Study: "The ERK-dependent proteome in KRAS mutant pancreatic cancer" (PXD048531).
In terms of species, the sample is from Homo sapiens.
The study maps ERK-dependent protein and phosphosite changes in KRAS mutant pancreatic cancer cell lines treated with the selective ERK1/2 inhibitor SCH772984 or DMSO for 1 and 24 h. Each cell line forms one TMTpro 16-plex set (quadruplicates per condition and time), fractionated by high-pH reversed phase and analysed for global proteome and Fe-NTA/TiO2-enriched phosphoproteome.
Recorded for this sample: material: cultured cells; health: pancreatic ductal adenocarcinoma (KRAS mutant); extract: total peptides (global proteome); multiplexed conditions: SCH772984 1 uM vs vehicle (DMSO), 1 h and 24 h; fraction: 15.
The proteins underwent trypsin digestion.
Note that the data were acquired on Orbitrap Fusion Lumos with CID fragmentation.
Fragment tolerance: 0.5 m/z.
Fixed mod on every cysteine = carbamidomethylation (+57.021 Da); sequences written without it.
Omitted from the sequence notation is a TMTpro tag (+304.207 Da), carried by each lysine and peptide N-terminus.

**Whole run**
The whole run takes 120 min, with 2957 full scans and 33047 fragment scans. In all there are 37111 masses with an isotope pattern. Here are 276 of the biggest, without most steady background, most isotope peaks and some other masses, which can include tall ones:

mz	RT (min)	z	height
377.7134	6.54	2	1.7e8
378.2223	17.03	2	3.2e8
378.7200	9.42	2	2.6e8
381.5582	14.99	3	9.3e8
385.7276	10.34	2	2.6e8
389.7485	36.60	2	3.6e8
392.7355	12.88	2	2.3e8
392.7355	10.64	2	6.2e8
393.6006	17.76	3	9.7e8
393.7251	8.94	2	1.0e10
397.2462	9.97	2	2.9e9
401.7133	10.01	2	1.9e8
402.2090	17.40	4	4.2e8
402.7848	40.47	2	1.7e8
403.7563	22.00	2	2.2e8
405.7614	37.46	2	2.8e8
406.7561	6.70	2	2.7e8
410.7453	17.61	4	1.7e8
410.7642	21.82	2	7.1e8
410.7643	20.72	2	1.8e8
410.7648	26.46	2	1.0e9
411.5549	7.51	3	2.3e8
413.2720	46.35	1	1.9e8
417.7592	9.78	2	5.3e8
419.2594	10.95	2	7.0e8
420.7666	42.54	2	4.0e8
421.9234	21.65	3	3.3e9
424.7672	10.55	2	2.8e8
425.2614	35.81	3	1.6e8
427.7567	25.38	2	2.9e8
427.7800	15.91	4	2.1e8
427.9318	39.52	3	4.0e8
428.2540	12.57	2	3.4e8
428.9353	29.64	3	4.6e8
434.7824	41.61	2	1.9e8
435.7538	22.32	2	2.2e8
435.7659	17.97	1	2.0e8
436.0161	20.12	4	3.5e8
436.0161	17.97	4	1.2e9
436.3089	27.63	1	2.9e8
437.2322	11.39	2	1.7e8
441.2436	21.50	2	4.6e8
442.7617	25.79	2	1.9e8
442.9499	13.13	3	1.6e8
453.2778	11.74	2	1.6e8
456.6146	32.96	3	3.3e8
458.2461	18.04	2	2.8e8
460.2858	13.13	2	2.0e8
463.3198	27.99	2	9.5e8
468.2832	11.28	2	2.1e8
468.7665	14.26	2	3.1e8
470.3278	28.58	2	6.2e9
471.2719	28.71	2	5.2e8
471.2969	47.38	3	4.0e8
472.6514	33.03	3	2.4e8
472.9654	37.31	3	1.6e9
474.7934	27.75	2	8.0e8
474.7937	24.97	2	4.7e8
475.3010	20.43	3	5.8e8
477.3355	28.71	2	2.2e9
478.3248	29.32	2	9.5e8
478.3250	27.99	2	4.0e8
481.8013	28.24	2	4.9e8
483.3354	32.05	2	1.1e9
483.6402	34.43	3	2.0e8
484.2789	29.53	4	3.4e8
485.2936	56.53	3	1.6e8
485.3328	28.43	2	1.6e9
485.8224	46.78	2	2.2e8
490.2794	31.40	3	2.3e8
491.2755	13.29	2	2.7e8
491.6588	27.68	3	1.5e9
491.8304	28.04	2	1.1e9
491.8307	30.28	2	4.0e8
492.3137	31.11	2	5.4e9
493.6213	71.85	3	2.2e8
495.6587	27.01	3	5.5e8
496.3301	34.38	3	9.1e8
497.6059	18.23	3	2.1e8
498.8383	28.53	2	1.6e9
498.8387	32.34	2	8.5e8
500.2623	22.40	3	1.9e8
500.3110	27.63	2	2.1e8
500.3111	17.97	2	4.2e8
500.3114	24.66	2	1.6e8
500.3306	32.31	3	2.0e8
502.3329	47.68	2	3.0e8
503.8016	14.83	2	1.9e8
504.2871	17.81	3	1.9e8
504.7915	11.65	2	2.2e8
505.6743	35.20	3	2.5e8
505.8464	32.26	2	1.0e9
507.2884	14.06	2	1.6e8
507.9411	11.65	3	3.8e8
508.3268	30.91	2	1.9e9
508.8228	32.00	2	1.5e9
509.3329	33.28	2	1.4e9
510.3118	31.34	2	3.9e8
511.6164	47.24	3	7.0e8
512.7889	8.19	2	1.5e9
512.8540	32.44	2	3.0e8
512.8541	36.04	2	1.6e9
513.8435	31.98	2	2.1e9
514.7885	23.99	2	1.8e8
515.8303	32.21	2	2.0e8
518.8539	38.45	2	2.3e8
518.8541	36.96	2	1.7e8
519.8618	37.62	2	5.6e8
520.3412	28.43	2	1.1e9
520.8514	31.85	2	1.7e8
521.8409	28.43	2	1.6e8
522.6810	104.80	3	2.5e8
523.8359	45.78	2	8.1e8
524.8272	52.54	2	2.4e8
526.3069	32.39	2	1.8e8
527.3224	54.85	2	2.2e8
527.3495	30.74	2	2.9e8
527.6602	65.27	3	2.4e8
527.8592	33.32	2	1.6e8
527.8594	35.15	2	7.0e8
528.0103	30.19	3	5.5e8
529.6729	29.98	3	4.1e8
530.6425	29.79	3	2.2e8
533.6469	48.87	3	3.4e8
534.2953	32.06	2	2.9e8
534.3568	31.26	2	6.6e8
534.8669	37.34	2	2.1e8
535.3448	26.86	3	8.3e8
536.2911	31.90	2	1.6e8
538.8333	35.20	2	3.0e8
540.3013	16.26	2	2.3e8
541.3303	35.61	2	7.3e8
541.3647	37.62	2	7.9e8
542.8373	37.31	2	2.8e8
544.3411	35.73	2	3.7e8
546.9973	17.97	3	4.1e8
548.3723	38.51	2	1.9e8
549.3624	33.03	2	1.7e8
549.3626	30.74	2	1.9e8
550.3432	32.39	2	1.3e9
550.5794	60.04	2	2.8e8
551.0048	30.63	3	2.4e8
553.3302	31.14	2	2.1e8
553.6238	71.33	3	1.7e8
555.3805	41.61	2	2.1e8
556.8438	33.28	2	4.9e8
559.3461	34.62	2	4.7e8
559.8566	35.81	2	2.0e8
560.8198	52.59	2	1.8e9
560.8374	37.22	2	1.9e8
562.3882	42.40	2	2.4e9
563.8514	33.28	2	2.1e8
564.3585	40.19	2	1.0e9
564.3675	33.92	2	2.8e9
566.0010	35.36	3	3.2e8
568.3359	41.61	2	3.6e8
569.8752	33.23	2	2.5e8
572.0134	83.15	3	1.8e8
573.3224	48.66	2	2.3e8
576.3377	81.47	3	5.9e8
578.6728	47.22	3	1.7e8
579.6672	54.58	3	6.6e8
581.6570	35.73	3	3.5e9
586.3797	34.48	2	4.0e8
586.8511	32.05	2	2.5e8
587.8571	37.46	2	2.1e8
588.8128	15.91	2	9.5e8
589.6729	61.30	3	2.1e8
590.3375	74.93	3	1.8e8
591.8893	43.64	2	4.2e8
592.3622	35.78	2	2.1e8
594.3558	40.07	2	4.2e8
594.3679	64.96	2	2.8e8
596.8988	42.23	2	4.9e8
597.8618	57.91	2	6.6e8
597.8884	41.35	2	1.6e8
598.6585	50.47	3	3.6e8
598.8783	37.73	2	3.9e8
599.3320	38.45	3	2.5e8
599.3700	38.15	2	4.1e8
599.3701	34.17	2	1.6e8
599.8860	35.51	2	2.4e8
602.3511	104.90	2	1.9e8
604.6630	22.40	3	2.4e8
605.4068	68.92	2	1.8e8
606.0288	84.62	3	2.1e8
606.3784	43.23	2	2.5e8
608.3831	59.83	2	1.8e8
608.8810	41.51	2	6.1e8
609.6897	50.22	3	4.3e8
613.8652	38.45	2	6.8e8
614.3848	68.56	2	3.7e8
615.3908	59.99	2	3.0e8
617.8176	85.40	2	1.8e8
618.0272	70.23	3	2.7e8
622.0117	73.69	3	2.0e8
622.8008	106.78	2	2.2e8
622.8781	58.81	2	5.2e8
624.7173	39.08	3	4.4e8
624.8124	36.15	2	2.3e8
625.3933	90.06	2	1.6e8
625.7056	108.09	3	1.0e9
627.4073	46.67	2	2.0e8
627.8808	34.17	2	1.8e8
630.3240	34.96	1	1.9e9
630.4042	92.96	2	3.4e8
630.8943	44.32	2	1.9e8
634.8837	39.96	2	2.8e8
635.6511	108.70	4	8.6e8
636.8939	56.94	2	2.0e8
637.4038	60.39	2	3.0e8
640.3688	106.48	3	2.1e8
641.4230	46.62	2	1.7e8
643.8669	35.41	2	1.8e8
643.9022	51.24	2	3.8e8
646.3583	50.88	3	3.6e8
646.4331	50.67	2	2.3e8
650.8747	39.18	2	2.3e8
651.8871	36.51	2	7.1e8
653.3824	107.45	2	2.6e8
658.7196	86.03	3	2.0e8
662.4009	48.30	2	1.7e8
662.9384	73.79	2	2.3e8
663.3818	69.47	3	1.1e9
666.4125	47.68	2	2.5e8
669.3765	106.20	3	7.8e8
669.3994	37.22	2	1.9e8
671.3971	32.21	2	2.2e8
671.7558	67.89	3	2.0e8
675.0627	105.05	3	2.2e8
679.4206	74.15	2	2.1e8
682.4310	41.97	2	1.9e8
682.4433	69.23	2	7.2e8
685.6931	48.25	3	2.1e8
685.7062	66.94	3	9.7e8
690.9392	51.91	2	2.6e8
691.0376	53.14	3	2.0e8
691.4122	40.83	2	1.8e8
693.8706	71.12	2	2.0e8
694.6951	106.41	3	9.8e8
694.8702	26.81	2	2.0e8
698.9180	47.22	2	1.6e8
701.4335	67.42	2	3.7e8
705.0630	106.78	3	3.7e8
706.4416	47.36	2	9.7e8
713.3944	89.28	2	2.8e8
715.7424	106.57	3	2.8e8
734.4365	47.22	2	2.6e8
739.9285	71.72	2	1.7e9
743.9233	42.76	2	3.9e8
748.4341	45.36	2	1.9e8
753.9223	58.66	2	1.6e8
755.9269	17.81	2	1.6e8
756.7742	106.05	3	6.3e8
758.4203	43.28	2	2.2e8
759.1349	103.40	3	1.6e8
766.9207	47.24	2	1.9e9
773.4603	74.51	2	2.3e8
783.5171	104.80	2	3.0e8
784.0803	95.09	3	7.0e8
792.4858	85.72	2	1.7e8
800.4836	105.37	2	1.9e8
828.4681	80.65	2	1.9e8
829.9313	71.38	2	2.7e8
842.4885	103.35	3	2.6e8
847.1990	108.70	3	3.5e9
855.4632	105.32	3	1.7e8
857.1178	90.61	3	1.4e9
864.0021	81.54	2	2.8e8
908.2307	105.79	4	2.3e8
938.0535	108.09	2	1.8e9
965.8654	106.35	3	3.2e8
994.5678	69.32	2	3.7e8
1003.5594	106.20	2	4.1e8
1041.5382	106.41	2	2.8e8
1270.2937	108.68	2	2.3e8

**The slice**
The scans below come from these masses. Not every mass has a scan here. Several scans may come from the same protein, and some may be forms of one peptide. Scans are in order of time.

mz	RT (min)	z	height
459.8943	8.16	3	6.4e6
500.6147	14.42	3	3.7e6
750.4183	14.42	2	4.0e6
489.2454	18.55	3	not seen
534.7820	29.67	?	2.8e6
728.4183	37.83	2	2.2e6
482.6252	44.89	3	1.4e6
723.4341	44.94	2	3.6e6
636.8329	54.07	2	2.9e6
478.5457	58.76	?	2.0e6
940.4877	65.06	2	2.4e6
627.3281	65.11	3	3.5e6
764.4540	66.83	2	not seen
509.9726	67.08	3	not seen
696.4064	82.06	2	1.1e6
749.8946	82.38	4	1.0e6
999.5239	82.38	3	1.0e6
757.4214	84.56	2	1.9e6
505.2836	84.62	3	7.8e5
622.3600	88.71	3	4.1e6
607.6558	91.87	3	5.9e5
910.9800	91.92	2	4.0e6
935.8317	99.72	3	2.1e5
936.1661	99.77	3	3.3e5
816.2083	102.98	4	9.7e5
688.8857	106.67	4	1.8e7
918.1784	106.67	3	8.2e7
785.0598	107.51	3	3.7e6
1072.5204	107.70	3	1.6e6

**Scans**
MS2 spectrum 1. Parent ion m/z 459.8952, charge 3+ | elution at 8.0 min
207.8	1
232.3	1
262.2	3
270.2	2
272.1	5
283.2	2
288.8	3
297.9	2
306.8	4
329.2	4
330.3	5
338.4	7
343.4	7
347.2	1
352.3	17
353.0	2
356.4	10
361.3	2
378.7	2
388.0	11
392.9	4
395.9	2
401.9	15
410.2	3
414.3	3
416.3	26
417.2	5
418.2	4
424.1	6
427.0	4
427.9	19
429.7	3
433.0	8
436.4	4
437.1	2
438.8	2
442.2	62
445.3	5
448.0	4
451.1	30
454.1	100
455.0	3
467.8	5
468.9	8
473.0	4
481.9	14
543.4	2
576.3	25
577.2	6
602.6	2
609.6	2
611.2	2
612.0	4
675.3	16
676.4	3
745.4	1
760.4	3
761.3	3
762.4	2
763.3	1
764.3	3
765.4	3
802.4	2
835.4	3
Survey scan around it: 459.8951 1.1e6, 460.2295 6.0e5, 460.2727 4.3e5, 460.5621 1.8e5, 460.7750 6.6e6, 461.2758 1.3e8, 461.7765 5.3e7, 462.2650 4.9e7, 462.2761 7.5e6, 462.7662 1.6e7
Assignments: 288.8 (y(5)^2) | 338.4 (y(6)^2) | 352.3 (b(3)^2) | 401.9 (b(4)^2) | 414.3 (a(1)) | 416.3 (y(4)) | 417.2 (y(4) isotope) | 442.2 (b(1)) | 454.1 (precursor-H2O^3) | 468.9 (y(8)^2) | 481.9 (b(5)^2) | 543.4 (b(2)) | 576.3 (y(5)) | 577.2 (y(5) isotope) | 675.3 (y(6) or a(3)) | 802.4 (b(4)) | 835.4 (y(7))
Likeliest peptide: HTCVCPSGR, very high, 98%
From: Protocadherin Fat 1 (FAT1, Q14517)

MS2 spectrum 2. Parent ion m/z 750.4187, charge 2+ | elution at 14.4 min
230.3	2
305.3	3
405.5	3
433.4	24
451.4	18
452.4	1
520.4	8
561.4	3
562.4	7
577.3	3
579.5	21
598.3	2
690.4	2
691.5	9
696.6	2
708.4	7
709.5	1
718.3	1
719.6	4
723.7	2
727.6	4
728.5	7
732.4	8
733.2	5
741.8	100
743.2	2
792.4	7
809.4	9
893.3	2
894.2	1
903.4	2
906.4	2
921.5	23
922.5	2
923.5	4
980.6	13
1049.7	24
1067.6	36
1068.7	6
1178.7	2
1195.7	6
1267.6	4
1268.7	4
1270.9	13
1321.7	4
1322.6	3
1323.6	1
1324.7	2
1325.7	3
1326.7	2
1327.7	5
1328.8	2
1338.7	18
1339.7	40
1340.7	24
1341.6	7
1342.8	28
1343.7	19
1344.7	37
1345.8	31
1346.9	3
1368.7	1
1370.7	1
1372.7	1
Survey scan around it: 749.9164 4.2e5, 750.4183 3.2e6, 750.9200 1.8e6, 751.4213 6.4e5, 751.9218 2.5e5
Assignments: 433.4 (b(1)) | 451.4 (y(1)) | 452.4 (y(1) isotope) | 520.4 (b(2)) | 561.4 (y(2)-H2O) | 562.4 (y(2)-NH3) | 577.3 (b(3)) | 579.5 (y(2)) | 690.4 (y(3)-H2O) | 691.5 (b(4)) | 708.4 (y(3)) | 709.5 (y(3) isotope) | 741.8 (precursor-H2O^2) | 792.4 (b(5)) | 809.4 (y(4)) | 921.5 (b(6)) | 922.5 (b(6) isotope) | 923.5 (y(5)) | 980.6 (y(6)) | 1049.7 (b(7) or y(7)-H2O) | 1067.6 (y(7)) | 1068.7 (y(7) isotope)
Likeliest peptide: QSGNTEQK, very high, 99%
From: Sister chromatid cohesion protein PDS5 homolog B (PDS5B, Q9NTI5)

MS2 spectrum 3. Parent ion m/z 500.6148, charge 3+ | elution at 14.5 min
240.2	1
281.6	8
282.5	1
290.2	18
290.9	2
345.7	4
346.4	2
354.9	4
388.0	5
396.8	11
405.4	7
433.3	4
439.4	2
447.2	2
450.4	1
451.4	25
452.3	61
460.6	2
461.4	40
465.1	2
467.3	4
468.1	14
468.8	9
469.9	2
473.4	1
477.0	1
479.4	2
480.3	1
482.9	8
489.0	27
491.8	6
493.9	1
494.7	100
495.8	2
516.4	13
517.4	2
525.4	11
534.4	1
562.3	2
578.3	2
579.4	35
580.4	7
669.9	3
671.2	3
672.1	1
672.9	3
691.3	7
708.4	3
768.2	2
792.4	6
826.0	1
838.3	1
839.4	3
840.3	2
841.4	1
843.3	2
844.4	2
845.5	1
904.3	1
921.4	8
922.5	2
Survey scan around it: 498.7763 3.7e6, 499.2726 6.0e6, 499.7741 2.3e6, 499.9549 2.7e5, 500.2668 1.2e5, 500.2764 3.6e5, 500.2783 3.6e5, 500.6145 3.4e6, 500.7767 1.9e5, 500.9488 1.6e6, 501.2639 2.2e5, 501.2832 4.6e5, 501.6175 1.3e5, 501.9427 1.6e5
Same neutral mass as scan 2, at another charge and at about the same time. Recurring here: that scan's b(4), b(5), b(6), y(1), y(2) and y(3).
Assignments: 290.2 (y(2)^2) | 346.4 (b(4)^2) | 354.9 (y(3)^2) | 451.4 (y(1)) | 452.3 (b(6)-H2O^2) | 461.4 (b(6)^2) | 494.7 (precursor-H2O^3) | 516.4 (b(7)-H2O^2) | 525.4 (b(7)^2 or y(7)-H2O^2) | 579.4 (y(2)) | 580.4 (y(2) isotope) | 691.3 (b(4)) | 708.4 (y(3)) | 792.4 (b(5)) | 921.4 (b(6)) | 922.5 (b(6) isotope)
Likeliest peptide: QSGNTEQK, very high, 98%
From: Sister chromatid cohesion protein PDS5 homolog B (PDS5B, Q9NTI5)

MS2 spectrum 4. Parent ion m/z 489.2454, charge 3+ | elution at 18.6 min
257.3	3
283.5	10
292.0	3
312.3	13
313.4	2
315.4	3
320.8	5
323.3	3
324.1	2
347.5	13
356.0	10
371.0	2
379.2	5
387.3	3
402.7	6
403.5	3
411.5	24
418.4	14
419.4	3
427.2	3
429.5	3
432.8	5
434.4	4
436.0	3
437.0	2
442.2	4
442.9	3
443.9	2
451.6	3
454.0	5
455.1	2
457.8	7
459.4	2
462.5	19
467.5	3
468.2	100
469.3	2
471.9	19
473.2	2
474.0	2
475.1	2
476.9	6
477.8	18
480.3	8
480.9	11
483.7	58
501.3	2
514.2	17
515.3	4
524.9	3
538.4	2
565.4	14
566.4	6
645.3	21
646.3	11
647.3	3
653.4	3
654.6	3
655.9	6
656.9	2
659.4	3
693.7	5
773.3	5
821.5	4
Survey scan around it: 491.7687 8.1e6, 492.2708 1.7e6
Assignments: 312.3 (y(2)) | 411.5 (b(4)^2) | 418.4 (b(1)) | 419.4 (b(1) isotope) | 427.2 (y(3)) | 468.2 (b(5)-H2O^2) | 514.2 (y(4)) | 515.3 (y(4) isotope) | 565.4 (b(2)) | 566.4 (b(2) isotope) | 645.3 (y(5)) | 773.3 (y(6)) | 821.5 (b(4))
Likeliest peptide: IM(+15.99)QQMSDHR, very high, 99%
From: N(G),N(G)-dimethylarginine dimethylaminohydrolase 1 (DDAH1, O94760)

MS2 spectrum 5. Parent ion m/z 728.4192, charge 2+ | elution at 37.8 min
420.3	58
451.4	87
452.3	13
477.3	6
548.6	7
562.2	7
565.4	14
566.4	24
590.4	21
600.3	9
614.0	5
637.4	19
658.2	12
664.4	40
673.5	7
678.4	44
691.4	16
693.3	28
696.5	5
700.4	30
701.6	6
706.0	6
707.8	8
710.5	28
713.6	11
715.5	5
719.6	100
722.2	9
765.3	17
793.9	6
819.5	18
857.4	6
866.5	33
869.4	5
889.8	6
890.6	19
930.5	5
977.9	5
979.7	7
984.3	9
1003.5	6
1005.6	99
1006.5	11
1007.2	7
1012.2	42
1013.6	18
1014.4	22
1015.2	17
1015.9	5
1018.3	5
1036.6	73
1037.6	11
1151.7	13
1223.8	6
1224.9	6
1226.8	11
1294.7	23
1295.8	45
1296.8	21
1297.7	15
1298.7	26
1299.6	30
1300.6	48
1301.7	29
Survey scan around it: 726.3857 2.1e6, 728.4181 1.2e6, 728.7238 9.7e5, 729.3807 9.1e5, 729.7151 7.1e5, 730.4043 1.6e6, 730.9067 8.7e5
Assignments: 420.3 (b(1)) | 451.4 (y(1)) | 452.3 (y(1) isotope) | 477.3 (b(2)) | 566.4 (y(2)) | 590.4 (b(3)) | 637.4 (y(3)) | 673.5 (b(4)-H2O) | 691.4 (b(4)) | 719.6 (precursor-H2O^2) | 819.5 (b(5)) | 866.5 (y(5)) | 890.6 (b(6)) | 979.7 (y(6)) | 1005.6 (b(7)) | 1006.5 (b(7) isotope) | 1036.6 (y(7)) | 1037.6 (y(7) isotope)
Likeliest peptide: DGLTQADK, very high, 99%
From: RNA polymerase II elongation factor ELL (ELL, P55199)

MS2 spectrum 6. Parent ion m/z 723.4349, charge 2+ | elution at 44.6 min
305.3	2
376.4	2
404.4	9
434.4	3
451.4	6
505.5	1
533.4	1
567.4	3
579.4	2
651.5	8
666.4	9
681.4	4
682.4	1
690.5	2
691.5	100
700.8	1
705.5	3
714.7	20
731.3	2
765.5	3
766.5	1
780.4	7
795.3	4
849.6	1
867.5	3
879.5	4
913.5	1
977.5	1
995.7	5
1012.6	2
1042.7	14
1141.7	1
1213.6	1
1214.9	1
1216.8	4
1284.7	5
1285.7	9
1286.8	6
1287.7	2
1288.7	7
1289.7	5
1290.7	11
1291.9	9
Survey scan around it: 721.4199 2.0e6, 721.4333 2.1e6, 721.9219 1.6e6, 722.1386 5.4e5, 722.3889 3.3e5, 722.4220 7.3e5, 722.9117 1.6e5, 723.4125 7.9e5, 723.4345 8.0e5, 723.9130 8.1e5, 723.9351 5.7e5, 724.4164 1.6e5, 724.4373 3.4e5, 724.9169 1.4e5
Assignments: 376.4 (a(1)) | 404.4 (b(1)) | 434.4 (y(1)-NH3) | 451.4 (y(1)) | 567.4 (b(2)) | 579.4 (y(2)) | 666.4 (y(3)) | 681.4 (b(3)) | 682.4 (b(3) isotope) | 714.7 (precursor-H2O^2) | 765.5 (y(4)) | 766.5 (y(4) isotope) | 780.4 (b(4)) | 867.5 (b(5)) | 879.5 (y(5)) | 995.7 (b(6)) | 1042.7 (y(6))
Likeliest peptide: VYNVSQK, very high, 99%
From: Ceramide-1-phosphate transfer protein (CPTP, Q5TA50)

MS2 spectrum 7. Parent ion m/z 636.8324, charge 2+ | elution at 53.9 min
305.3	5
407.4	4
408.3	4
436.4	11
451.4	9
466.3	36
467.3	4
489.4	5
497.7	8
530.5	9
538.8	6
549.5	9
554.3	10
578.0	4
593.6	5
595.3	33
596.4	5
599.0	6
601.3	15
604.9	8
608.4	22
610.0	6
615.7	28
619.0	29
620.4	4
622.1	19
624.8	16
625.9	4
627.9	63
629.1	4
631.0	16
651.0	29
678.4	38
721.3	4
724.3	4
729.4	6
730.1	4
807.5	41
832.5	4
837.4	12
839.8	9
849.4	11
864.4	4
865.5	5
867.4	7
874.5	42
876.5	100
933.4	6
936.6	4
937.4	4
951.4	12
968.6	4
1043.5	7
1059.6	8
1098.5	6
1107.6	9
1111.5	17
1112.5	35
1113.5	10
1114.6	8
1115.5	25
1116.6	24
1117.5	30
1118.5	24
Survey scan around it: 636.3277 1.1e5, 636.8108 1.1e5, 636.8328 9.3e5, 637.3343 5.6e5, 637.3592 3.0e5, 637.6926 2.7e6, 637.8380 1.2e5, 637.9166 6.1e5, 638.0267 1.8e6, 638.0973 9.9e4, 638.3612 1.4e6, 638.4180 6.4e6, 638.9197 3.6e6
Assignments: 436.4 (b(1)) | 466.3 (y(4)) | 467.3 (y(4) isotope) | 549.5 (b(2)) | 595.3 (y(5)) | 596.4 (y(5) isotope) | 627.9 (precursor-H2O^2) | 678.4 (b(3)) | 724.3 (y(6)) | 807.5 (b(4)) | 837.4 (y(7)) | 864.4 (b(5)) | 933.4 (b(6)-H2O) | 951.4 (b(6)) | 1098.5 (b(7))
Likeliest peptide: MLEEGSFR, very high, 99%
From: Derlin-3 (DERL3, Q96Q80) (or a close relative)

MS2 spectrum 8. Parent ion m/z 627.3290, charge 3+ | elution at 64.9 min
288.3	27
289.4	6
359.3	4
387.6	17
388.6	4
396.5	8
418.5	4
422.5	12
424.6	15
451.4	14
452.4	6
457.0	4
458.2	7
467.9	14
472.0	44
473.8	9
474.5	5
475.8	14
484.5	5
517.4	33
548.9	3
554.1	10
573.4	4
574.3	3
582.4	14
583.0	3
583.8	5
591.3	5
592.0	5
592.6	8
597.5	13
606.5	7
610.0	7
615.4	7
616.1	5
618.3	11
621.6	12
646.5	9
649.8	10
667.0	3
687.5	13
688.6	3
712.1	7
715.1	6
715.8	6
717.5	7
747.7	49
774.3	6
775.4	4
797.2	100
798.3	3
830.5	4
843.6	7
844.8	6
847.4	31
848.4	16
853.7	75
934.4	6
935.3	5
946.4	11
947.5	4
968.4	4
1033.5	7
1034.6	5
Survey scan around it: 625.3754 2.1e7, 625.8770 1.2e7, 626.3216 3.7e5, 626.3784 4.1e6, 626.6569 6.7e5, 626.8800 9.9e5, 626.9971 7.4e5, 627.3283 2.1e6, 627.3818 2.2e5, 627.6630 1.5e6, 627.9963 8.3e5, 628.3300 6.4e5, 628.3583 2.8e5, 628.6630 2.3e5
Assignments: 288.3 (y(2)) | 418.5 (b(1)) | 424.6 (y(7)^2) | 467.9 (b(6)^2) | 473.8 (y(8)^2) | 517.4 (b(2) or b(7)^2) | 554.1 (y(9)^2) | 573.4 (y(5)) | 582.4 (y(10)^2) | 597.5 (b(8)^2) | 618.3 (y(11)^2) | 621.6 (precursor-H2O^3) | 646.5 (b(3)) | 687.5 (y(6)) | 688.6 (y(6) isotope) | 717.5 (b(4)) | 747.7 (b(11)^2) | 797.2 (b(12)^2) | 830.5 (y(7)-NH3) | 847.4 (y(7)) | 848.4 (y(7) isotope) | 853.7 (b(13)^2) | 946.4 (y(8)) | 947.5 (y(8) isotope)
Likeliest peptide: IVEAGCVCNDAVIR, very high, 99%
From: Calcium-transporting ATPase type 2C member 1 (ATP2C1, P98194)

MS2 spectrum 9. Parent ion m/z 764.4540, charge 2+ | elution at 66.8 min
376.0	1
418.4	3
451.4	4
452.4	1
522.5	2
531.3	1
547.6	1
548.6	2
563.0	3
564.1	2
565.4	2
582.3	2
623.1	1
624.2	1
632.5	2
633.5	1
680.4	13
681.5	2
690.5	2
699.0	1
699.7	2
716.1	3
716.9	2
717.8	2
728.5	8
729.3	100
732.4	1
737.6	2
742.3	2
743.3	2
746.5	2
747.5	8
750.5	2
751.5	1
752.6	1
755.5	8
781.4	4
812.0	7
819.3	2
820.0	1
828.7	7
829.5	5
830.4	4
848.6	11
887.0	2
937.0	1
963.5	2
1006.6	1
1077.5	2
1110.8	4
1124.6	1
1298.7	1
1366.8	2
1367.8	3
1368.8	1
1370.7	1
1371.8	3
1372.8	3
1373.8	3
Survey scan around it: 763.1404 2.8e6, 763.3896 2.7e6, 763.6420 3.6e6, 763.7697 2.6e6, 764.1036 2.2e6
Assignments: 418.4 (b(1)) | 451.4 (y(1)) | 452.4 (y(1) isotope) | 632.5 (y(3)-H2O) | 680.4 (b(3)) | 681.5 (b(3) isotope) | 747.5 (y(4)) | 755.5 (precursor-H2O^2) | 781.4 (b(4)) | 848.6 (y(5)) | 1110.8 (y(7))
Likeliest peptide: LFDTPQAK, very high, 99%
From: TLC domain-containing protein 3A (TLCD3A, Q8TBR7)

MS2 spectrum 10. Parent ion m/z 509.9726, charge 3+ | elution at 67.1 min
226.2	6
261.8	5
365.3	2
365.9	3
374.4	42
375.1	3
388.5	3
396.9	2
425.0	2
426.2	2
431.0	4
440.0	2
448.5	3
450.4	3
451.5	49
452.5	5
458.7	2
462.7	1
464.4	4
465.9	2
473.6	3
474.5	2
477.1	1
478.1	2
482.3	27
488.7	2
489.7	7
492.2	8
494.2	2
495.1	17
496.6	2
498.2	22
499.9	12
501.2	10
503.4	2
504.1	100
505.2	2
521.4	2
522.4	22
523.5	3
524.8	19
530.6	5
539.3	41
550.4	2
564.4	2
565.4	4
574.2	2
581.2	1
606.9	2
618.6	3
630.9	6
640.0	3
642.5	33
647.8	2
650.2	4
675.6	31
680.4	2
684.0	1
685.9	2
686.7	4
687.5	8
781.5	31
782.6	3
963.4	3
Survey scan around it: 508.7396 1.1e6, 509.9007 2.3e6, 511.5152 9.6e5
Assignments: 226.2 (y(1)^2) | 374.4 (y(4)^2) | 425.0 (y(5)^2) | 440.0 (b(5)^2) | 451.5 (y(1)) | 452.5 (y(1) isotope) | 482.3 (y(6)^2) | 495.1 (b(6)-H2O^2) | 522.4 (y(2)) | 523.5 (y(2) isotope) | 539.3 (b(7)^2) | 565.4 (b(2)) | 781.5 (b(4)) | 782.6 (b(4) isotope) | 963.4 (y(6))
Likeliest peptide: LFDTPQAK, very high, 98%
From: TLC domain-containing protein 3A (TLCD3A, Q8TBR7)

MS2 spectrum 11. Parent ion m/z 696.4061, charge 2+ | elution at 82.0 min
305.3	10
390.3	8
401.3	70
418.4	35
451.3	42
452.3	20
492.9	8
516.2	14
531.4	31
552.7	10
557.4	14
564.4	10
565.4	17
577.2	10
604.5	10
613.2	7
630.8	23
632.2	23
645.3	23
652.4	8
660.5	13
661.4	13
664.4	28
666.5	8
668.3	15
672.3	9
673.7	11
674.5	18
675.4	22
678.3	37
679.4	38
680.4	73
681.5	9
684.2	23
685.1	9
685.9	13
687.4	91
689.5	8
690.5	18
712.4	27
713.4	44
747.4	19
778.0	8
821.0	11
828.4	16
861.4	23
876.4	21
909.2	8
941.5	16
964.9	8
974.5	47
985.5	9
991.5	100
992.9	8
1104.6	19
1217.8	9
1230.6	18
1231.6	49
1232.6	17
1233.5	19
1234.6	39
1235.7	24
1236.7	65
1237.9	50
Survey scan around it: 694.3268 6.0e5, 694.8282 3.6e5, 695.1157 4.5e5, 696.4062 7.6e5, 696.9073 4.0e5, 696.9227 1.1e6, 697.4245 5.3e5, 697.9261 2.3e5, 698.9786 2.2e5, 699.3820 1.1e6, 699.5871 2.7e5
Assignments: 390.3 (a(1)) | 401.3 (y(3)) | 418.4 (b(1)) | 516.2 (y(4)) | 531.4 (b(2)) | 645.3 (y(5)) | 687.4 (precursor-H2O^2) | 747.4 (b(4)) | 861.4 (y(7)) | 876.4 (b(5)) | 974.5 (y(8)) | 991.5 (b(6)) | 1104.6 (b(7)) | 1217.8 (b(8))
Likeliest peptide: LISEEDLLR, very high, 99%
From: Myc proto-oncogene protein (MYC, P01106)

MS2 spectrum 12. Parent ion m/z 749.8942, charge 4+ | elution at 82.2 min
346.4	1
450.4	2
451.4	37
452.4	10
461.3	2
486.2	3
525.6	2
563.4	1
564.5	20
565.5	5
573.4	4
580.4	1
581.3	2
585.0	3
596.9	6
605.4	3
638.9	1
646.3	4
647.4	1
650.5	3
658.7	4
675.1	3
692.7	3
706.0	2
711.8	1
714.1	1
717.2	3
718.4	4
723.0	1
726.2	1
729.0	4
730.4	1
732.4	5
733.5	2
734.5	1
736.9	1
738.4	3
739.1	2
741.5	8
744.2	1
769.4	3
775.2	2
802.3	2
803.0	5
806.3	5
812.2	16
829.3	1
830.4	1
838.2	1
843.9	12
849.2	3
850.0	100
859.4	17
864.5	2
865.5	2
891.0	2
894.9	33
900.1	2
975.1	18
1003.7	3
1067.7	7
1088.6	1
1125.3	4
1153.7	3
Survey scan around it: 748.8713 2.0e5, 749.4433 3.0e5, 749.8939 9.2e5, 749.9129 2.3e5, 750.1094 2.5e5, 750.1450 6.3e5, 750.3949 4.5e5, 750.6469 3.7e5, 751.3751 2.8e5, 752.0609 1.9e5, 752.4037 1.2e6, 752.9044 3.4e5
Assignments: 451.4 (y(1)) | 452.4 (y(1) isotope) | 564.5 (y(2)) | 565.5 (y(2) isotope) | 585.0 (b(9)^2) | 605.4 (y(8)^2) | 658.7 (b(10)^2) | 692.7 (y(3)) | 738.4 (b(11)^2) | 850.0 (b(13)-H2O^2) | 859.4 (b(13)^2) | 864.5 (y(5)) | 894.9 (b(14)^2) | 1067.7 (b(8))
Likeliest peptide: ALSAVHSPTFCQLACGQDGQLK, very high, 99%
From: Ribonucleoprotein PTB-binding 1 (RAVER1, Q8IY67)

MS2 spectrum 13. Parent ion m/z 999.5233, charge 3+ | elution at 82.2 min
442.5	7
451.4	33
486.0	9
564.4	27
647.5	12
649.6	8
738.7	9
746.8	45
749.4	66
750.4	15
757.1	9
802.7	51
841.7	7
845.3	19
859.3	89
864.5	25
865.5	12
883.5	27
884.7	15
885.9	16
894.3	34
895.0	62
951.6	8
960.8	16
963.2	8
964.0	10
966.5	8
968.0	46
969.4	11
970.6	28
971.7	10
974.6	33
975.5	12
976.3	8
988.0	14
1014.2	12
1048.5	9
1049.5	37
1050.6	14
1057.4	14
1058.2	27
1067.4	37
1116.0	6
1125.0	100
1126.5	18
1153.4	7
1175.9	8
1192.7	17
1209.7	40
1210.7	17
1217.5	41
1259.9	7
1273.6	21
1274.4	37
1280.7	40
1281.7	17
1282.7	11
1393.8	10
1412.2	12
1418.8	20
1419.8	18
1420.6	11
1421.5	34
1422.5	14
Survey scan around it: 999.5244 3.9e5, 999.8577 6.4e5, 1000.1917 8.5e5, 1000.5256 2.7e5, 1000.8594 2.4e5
The same neutral mass as scan 12, in a different charge state and at about the same time. Shared peaks include scan 12's b(11)^2, b(13)^2, y(1), y(2) and y(5).
Assignments: 442.5 (b(6)^2) | 451.4 (y(1)) | 486.0 (b(7)^2) | 564.4 (y(2)) | 647.5 (b(4)) | 738.7 (b(11)^2) | 749.4 (y(4)) | 750.4 (y(4) isotope) | 802.7 (b(12)^2) | 841.7 (y(12)^2) | 859.3 (b(13)^2) | 864.5 (y(5)) | 883.5 (b(6)) | 884.7 (b(6) isotope) | 894.3 (b(14)^2) | 970.6 (b(7)) | 971.7 (b(7) isotope) | 974.6 (b(15)^2) | 1014.2 (y(15)^2) | 1049.5 (y(7)) | 1050.6 (y(7) isotope) | 1057.4 (y(16)^2) | 1067.4 (b(17)^2 or b(8)) | 1125.0 (b(18)^2) | 1126.5 (y(17)^2) | 1153.4 (b(19)^2) | 1175.9 (y(18)^2) | 1209.7 (y(8)) | 1210.7 (y(8) isotope) | 1217.5 (b(20)^2) | 1273.6 (b(21)^2) | 1280.7 (y(9)) | 1281.7 (y(9) isotope) | 1393.8 (y(10))
Likeliest peptide: ALSAVHSPTFCQLACGQDGQLK, very high, 99%
From: Ribonucleoprotein PTB-binding 1 (RAVER1, Q8IY67)

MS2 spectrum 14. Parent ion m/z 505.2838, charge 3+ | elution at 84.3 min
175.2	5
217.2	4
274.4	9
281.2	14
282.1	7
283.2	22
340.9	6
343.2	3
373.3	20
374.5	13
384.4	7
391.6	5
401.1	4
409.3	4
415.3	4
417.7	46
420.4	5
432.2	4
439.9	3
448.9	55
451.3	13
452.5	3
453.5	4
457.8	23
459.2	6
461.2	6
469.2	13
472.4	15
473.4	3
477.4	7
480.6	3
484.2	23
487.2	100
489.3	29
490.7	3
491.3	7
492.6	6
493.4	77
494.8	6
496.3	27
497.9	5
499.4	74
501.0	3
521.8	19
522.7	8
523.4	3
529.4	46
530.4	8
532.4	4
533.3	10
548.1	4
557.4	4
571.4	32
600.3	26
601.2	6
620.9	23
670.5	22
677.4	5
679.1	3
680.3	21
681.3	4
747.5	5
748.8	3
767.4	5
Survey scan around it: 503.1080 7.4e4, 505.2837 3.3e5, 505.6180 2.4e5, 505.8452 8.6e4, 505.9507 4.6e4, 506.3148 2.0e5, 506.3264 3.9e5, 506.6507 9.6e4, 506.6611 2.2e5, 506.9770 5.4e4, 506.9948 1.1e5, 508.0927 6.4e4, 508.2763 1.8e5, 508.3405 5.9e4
Assignments: 175.2 (y(1)) | 274.4 (y(2)) | 373.3 (y(3)) | 417.7 (y(8)^2) | 448.9 (b(5)-H2O^2) | 457.8 (b(5)^2) | 472.4 (y(4)) | 473.4 (y(4) isotope) | 491.3 (y(9)^2) | 493.4 (b(6)^2) | 499.4 (precursor-H2O^3) | 521.8 (b(7)^2) | 529.4 (y(5)) | 530.4 (y(5) isotope) | 533.3 (b(2)) | 571.4 (b(8)^2) | 600.3 (y(6)) | 601.2 (y(6) isotope) | 620.9 (b(9)^2) | 670.5 (b(10)^2) | 680.3 (b(3)) | 681.3 (b(3) isotope) | 747.5 (y(7)) | 767.4 (b(4))
Likeliest peptide: EVFSM(+15.99)AGVVVR, very high, 99%
From: Heterogeneous nuclear ribonucleoprotein M (HNRNPM, P52272)

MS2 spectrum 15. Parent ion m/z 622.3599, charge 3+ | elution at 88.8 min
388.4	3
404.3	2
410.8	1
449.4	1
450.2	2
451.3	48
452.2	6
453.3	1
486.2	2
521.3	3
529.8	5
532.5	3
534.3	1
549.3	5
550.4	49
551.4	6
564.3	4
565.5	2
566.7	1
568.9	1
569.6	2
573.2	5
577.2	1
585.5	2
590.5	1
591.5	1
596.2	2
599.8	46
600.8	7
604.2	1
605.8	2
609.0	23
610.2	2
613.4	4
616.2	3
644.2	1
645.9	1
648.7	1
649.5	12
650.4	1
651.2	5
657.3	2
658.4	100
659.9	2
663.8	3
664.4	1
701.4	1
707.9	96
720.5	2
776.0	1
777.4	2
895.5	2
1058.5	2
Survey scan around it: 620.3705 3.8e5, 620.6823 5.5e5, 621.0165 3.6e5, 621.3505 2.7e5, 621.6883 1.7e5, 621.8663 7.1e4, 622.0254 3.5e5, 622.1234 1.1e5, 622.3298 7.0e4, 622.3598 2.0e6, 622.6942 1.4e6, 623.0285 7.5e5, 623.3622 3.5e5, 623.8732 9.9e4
Assignments: 451.3 (y(1)) | 529.8 (b(6)^2) | 550.4 (y(2)) | 551.4 (y(2) isotope) | 564.3 (b(7)-H2O^2) | 573.2 (b(7)^2) | 599.8 (b(8)-H2O^2) | 609.0 (b(8)^2) | 649.5 (y(3)) | 650.4 (y(3) isotope) | 658.4 (b(9)^2) | 895.5 (b(5))
Likeliest peptide: FTQDVYSAVVK, very high, 99%
From: Protocadherin Fat 1 (FAT1, Q14517)

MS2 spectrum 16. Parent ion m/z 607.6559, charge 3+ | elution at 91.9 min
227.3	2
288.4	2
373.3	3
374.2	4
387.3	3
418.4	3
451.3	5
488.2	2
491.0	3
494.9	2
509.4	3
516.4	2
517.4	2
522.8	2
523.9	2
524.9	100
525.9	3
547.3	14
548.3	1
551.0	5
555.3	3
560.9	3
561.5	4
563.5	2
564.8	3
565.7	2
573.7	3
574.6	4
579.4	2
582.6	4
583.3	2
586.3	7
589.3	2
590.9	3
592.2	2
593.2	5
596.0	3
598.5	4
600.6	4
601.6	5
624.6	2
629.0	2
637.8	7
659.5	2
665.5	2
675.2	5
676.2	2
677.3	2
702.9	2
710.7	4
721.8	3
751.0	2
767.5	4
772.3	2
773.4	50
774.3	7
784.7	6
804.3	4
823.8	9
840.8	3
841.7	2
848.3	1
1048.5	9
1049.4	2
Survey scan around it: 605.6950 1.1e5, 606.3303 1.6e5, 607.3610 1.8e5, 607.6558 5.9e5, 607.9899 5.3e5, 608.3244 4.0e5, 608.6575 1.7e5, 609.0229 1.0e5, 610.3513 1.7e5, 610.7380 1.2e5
Assignments: 288.4 (y(2)) | 418.4 (b(1)) | 509.4 (b(6)^2) | 524.9 (y(8)^2) | 547.3 (b(2)) | 548.3 (b(2) isotope) | 637.8 (y(10)^2) | 675.2 (y(5)) | 676.2 (y(5) isotope) | 767.5 (b(10)^2) | 773.4 (b(4)) | 774.3 (b(4) isotope) | 804.3 (y(6)) | 823.8 (b(11)^2) | 1048.5 (y(8)) | 1049.4 (y(8) isotope)
Likeliest peptide: IEPEPFENCLLR, very high, 99%
From: Glutathione synthetase (GSS, P48637)

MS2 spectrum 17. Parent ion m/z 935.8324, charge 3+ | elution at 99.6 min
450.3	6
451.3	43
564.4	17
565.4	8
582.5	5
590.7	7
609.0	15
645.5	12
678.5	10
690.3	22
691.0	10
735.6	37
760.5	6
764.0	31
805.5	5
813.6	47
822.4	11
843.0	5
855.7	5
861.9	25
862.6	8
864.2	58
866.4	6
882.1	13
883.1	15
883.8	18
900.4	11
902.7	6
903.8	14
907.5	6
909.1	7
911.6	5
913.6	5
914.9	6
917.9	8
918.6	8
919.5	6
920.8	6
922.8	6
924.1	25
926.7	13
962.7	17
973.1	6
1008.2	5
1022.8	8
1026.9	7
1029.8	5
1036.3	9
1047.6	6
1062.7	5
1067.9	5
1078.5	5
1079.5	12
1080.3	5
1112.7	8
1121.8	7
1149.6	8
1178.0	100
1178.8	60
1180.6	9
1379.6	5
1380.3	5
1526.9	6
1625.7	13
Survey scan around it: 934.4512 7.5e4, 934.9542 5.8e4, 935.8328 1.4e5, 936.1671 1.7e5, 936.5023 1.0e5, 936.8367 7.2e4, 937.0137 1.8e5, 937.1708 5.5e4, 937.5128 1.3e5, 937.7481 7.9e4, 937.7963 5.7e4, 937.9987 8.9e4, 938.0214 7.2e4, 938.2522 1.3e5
Assignments: 451.3 (y(1)) | 564.4 (y(2)) | 565.4 (y(2) isotope) | 590.7 (y(9)^2) | 609.0 (b(9)^2) | 645.5 (b(4)) | 678.5 (y(3)) | 690.3 (b(10)^2) | 735.6 (y(4)) | 760.5 (b(5)) | 764.0 (b(11)^2) | 813.6 (b(12)^2) | 864.2 (b(13)^2) | 962.7 (b(16)-H2O^2) | 1036.3 (b(17)^2) | 1079.5 (y(8)) | 1080.3 (y(8) isotope) | 1112.7 (b(19)-H2O^2) | 1178.0 (b(20)^2) | 1180.6 (y(9)) | 1379.6 (b(10)) | 1526.9 (b(11)) | 1625.7 (b(12))
Likeliest peptide: AVAVDPTEEYFVTGSAEGNIK, very high, 99%
From: DmX-like protein 1 (DMXL1, Q9Y485)

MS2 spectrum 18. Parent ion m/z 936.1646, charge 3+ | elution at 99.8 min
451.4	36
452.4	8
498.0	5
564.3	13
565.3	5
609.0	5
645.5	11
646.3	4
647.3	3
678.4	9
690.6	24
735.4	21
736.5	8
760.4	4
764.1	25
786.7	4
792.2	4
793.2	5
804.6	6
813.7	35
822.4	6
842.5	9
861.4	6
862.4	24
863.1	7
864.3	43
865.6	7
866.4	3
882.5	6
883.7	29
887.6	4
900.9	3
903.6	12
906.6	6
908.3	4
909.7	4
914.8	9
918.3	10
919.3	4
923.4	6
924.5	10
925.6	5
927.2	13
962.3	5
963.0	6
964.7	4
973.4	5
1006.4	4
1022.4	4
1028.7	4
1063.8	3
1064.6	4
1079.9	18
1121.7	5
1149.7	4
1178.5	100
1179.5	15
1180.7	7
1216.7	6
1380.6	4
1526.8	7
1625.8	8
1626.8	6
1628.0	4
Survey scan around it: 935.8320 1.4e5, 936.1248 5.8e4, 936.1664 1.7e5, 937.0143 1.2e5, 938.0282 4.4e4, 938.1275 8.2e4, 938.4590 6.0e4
Assignments: 451.4 (y(1)) | 452.4 (y(1) isotope) | 564.3 (y(2)) | 565.3 (y(2) isotope) | 645.5 (b(4)) | 646.3 (b(4) isotope) | 678.4 (y(3)) | 690.6 (b(10)^2) | 735.4 (y(4)) | 736.5 (y(4) isotope) | 760.4 (b(5)) | 764.1 (b(11)^2) | 813.7 (b(12)^2) | 864.3 (b(13)^2 or y(5)) | 883.7 (b(14)-H2O^2) | 924.5 (y(14)^2) | 927.2 (b(15)-H2O^2) | 1022.4 (y(7)) | 1064.6 (b(18)^2) | 1178.5 (b(20)^2) | 1216.7 (b(9)) | 1526.8 (b(11)) | 1625.8 (b(12)) | 1626.8 (b(12) isotope)
Likeliest peptide: AVAVDPTEEYFVTGSAEGNIK picked at isotope +1, very high, 99%
From: DmX-like protein 1 (DMXL1, Q9Y485)

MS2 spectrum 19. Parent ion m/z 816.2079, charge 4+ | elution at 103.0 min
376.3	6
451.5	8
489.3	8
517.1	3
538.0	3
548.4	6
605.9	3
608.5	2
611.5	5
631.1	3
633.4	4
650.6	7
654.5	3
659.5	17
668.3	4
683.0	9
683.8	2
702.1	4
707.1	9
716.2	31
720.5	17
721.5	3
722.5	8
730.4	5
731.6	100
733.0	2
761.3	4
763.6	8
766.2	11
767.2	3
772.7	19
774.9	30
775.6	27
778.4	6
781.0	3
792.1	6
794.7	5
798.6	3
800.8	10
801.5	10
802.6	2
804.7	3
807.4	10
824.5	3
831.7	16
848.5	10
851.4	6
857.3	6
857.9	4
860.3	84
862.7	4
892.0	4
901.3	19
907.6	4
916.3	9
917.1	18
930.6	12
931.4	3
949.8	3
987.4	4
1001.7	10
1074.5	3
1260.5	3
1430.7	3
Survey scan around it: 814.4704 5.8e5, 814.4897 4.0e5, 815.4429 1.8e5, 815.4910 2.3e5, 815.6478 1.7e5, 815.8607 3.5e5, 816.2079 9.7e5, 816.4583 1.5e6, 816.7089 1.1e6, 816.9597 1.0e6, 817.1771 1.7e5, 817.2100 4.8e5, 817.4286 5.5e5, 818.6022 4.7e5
Assignments: 376.3 (b(1)) | 489.3 (b(2)) | 548.4 (y(7)^2) | 633.4 (b(4)) | 654.5 (y(9)^2) | 659.5 (y(3)-H2O or b(12)^2) | 683.0 (y(10)^2) | 716.2 (b(13)^2) | 720.5 (b(5)) | 721.5 (b(5) isotope) | 731.6 (y(11)^2) | 772.7 (b(14)^2) | 774.9 (y(12)^2) | 800.8 (b(15)^2) | 831.7 (y(13)^2) | 848.5 (b(16)-H2O^2 or y(23)^3) | 860.3 (y(14)^2) | 892.0 (b(17)-H2O^2) | 901.3 (b(17)^2) | 907.6 (y(15)-H2O^2) | 916.3 (y(15)^2) | 930.6 (b(7)) | 931.4 (b(7) isotope) | 1001.7 (y(17)^2) | 1260.5 (b(11)) | 1430.7 (b(13))
Likeliest peptide: AIGSSPLGSGEGLLGLSPGPN(+0.98)GHSHLLK, high, 90%
From: Ribonucleoprotein PTB-binding 1 (RAVER1, Q8IY67)

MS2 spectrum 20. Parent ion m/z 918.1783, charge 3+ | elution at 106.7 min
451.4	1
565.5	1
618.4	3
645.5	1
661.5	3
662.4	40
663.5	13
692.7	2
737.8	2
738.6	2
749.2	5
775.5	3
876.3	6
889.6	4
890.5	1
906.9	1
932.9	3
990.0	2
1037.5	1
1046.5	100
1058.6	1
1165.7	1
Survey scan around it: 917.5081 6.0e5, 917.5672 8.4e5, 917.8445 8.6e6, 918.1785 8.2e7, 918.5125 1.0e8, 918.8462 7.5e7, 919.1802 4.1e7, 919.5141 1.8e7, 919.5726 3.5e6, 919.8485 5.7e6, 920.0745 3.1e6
Assignments: 451.4 (y(1)) | 618.4 (b(3)) | 662.4 (y(3)) | 663.5 (y(3) isotope) | 737.8 (b(11)^2) | 775.5 (y(4)) | 889.6 (y(5)) | 890.5 (y(5) isotope) | 1046.5 (b(16)^2) | 1058.6 (b(7)) | 1165.7 (y(7))
Likeliest peptide: LTVPDDIAANCIYLNIPNK, high, 90%
From: N(G),N(G)-dimethylarginine dimethylaminohydrolase 1 (DDAH1, O94760)

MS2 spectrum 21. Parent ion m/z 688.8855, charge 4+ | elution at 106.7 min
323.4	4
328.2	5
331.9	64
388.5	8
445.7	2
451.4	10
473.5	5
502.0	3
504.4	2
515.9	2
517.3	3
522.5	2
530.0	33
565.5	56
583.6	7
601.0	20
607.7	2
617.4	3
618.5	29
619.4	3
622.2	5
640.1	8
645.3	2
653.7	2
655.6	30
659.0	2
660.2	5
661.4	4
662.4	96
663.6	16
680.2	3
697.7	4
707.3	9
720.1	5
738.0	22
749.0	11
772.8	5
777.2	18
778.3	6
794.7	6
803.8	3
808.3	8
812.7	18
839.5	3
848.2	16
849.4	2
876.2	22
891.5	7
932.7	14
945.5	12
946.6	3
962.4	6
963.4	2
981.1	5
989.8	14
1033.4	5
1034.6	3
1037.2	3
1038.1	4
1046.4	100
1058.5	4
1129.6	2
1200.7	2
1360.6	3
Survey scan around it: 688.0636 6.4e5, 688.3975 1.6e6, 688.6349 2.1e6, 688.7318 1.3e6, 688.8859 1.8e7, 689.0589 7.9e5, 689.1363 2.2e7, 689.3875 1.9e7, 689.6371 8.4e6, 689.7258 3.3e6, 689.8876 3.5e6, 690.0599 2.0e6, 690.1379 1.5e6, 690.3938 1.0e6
Same neutral mass as scan 20, at another charge and at about the same time. Shared peaks include scan 20's b(3), b(7), b(11)^2, b(16)^2, y(1) and y(3).
Assignments: 331.9 (y(3)^2) | 451.4 (y(1)) | 530.0 (b(7)^2) | 565.5 (y(2)) | 601.0 (b(9)^2) | 618.5 (b(3)) | 619.4 (b(3) isotope) | 662.4 (y(3)) | 663.6 (y(3) isotope) | 720.1 (y(9)^2) | 738.0 (b(11)^2) | 777.2 (y(10)^2) | 812.7 (y(11)^2) | 848.2 (y(12)^2) | 876.2 (b(13)^2) | 932.7 (b(14)^2) | 945.5 (b(6)) | 946.6 (b(6) isotope) | 989.8 (b(15)^2) | 1046.4 (b(16)^2) | 1058.5 (b(7)) | 1129.6 (b(8)) | 1200.7 (b(9))
Likeliest peptide: LTVPDDIAANCIYLNIPNK, very high, 99%
From: N(G),N(G)-dimethylarginine dimethylaminohydrolase 1 (DDAH1, O94760)

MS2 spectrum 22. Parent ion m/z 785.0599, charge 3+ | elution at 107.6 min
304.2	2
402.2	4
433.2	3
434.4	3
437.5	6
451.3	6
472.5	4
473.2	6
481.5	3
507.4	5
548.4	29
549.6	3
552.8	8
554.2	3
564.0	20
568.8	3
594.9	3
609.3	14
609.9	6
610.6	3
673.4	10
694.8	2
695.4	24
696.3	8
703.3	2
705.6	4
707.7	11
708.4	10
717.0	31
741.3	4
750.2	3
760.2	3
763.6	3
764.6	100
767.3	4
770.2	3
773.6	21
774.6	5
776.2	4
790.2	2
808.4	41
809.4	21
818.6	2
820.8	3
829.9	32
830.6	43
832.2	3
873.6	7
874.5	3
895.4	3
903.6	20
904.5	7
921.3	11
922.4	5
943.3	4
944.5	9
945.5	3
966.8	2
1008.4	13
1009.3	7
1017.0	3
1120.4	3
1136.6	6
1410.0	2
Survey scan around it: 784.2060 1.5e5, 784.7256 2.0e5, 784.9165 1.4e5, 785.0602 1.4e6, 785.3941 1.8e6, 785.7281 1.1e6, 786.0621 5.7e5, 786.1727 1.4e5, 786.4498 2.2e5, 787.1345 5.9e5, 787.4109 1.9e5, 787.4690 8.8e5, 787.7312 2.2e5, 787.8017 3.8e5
Assignments: 304.2 (y(2)) | 433.2 (y(3)) | 434.4 (b(1)) | 548.4 (b(2) or y(4)) | 568.8 (y(9)^2) | 609.3 (b(8)^2) | 673.4 (b(9)^2) | 695.4 (y(5)) | 696.3 (y(5) isotope) | 705.6 (y(11)^2) | 707.7 (b(10)-H2O^2) | 717.0 (b(10)^2) | 764.6 (b(11)-H2O^2) | 773.6 (b(11)^2) | 808.4 (y(6)) | 809.4 (y(6) isotope) | 829.9 (b(12)^2) | 873.6 (b(5)) | 874.5 (b(5) isotope) | 903.6 (y(15)^2 or b(13)^2) | 921.3 (y(7)) | 922.4 (y(7) isotope) | 944.5 (b(6)) | 945.5 (b(6) isotope) | 1008.4 (y(8)) | 1009.3 (y(8) isotope) | 1136.6 (y(9))
Likeliest peptide: ENPDLACLQSIIFDEER, very high, 99%
From: Tetratricopeptide repeat protein 4 (TTC4, O95801)

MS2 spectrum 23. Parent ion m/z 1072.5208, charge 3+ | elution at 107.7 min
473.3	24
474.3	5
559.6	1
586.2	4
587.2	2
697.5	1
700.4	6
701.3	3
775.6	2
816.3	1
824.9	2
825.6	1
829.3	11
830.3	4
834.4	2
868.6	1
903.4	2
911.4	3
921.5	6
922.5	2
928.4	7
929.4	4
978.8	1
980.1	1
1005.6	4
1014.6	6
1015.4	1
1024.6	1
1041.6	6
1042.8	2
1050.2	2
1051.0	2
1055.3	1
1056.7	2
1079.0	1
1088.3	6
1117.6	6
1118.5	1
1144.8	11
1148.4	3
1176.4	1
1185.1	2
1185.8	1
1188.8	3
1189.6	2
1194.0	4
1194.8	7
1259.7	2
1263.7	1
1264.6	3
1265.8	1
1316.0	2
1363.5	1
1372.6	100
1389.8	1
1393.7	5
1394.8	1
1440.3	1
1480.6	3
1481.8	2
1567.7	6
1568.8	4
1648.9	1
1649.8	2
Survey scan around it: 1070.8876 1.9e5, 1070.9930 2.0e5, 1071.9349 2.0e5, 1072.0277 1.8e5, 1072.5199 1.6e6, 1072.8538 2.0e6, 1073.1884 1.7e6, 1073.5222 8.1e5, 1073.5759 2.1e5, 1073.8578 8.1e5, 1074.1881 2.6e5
Assignments: 473.3 (y(5)) | 474.3 (y(5) isotope) | 586.2 (y(6)) | 587.2 (y(6) isotope) | 700.4 (y(7)) | 701.3 (y(7) isotope) | 829.3 (y(8)) | 830.3 (y(8) isotope) | 834.4 (b(5)) | 911.4 (y(9)-NH3) | 921.5 (b(6)) | 922.5 (b(6) isotope) | 928.4 (y(9)) | 929.4 (y(9) isotope) | 1005.6 (b(16)-H2O^2) | 1014.6 (b(16)^2) | 1041.6 (y(10)) | 1042.8 (y(10) isotope) | 1088.3 (b(17)^2) | 1117.6 (b(8)) | 1118.5 (b(8) isotope) | 1144.8 (b(18)^2) | 1148.4 (y(21)^2) | 1188.8 (y(11)) | 1189.6 (y(11) isotope) | 1194.0 (b(19)^2) | 1264.6 (b(9)) | 1265.8 (b(9) isotope) | 1372.6 (b(22)^2) | 1393.7 (b(10)) | 1394.8 (b(10) isotope) | 1480.6 (b(11)) | 1567.7 (b(12)) | 1568.8 (b(12) isotope)
Likeliest peptide: DANDNSPVFESSPYEAFIVENLPGGSR, very high, 99%
From: Protocadherin Fat 1 (FAT1, Q14517)

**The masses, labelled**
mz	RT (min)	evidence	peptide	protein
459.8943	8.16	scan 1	HTCVCPSGR	FAT1
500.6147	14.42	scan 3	QSGNTEQK	PDS5B
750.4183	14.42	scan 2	QSGNTEQK	PDS5B
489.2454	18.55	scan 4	IM(+15.99)QQMSDHR	DDAH1
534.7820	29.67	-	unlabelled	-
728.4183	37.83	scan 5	DGLTQADK	ELL
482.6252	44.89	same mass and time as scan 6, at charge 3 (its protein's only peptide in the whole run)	VYNVSQK	CPTP (rests on one peptide)
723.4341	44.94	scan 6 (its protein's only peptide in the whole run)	VYNVSQK	CPTP (rests on one peptide)
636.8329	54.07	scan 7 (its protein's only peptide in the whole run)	MLEEGSFR	DERL3 (or a close relative) (rests on one peptide)
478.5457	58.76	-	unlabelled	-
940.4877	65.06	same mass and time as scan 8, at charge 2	IVEAGCVCNDAVIR	ATP2C1
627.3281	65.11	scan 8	IVEAGCVCNDAVIR	ATP2C1
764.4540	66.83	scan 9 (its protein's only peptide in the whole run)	LFDTPQAK	TLCD3A (rests on one peptide)
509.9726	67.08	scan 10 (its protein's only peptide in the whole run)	LFDTPQAK	TLCD3A (rests on one peptide)
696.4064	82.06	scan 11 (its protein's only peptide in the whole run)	LISEEDLLR	MYC (rests on one peptide)
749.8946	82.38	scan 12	ALSAVHSPTFCQLACGQDGQLK	RAVER1
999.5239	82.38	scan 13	ALSAVHSPTFCQLACGQDGQLK	RAVER1
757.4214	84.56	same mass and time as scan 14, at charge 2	EVFSM(+15.99)AGVVVR	HNRNPM
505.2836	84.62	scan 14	EVFSM(+15.99)AGVVVR	HNRNPM
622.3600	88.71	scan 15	FTQDVYSAVVK	FAT1
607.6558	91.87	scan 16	IEPEPFENCLLR	GSS
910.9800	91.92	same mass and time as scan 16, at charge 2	IEPEPFENCLLR	GSS
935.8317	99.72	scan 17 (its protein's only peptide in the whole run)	AVAVDPTEEYFVTGSAEGNIK	DMXL1 (rests on one peptide)
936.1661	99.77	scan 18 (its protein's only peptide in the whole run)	AVAVDPTEEYFVTGSAEGNIK picked at isotope +1	DMXL1 (rests on one peptide)
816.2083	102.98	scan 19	AIGSSPLGSGEGLLGLSPGPN(+0.98)GHSHLLK	RAVER1
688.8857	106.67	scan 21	LTVPDDIAANCIYLNIPNK	DDAH1
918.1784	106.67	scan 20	LTVPDDIAANCIYLNIPNK	DDAH1
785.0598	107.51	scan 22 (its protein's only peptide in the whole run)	ENPDLACLQSIIFDEER	TTC4 (rests on one peptide)
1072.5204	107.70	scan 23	DANDNSPVFESSPYEAFIVENLPGGSR	FAT1

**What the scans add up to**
- Scans 1, 15 and 23: 3 peptides of Protocadherin Fat 1 (FAT1, Q14517). These scans cover residues 1979-1989, 2801-2827 and 3814-3822 of its 4588 residues.
- Scans 4, 20 and 21: 2 peptides of N(G),N(G)-dimethylarginine dimethylaminohydrolase 1 (DDAH1, O94760). These scans cover residues 200-208 and 212-230 of its 285 residues.
- Scans 12, 13 and 19: 2 peptides of Ribonucleoprotein PTB-binding 1 (RAVER1, Q8IY67). These scans cover residues 241-262 and 508-535 of its 606 residues.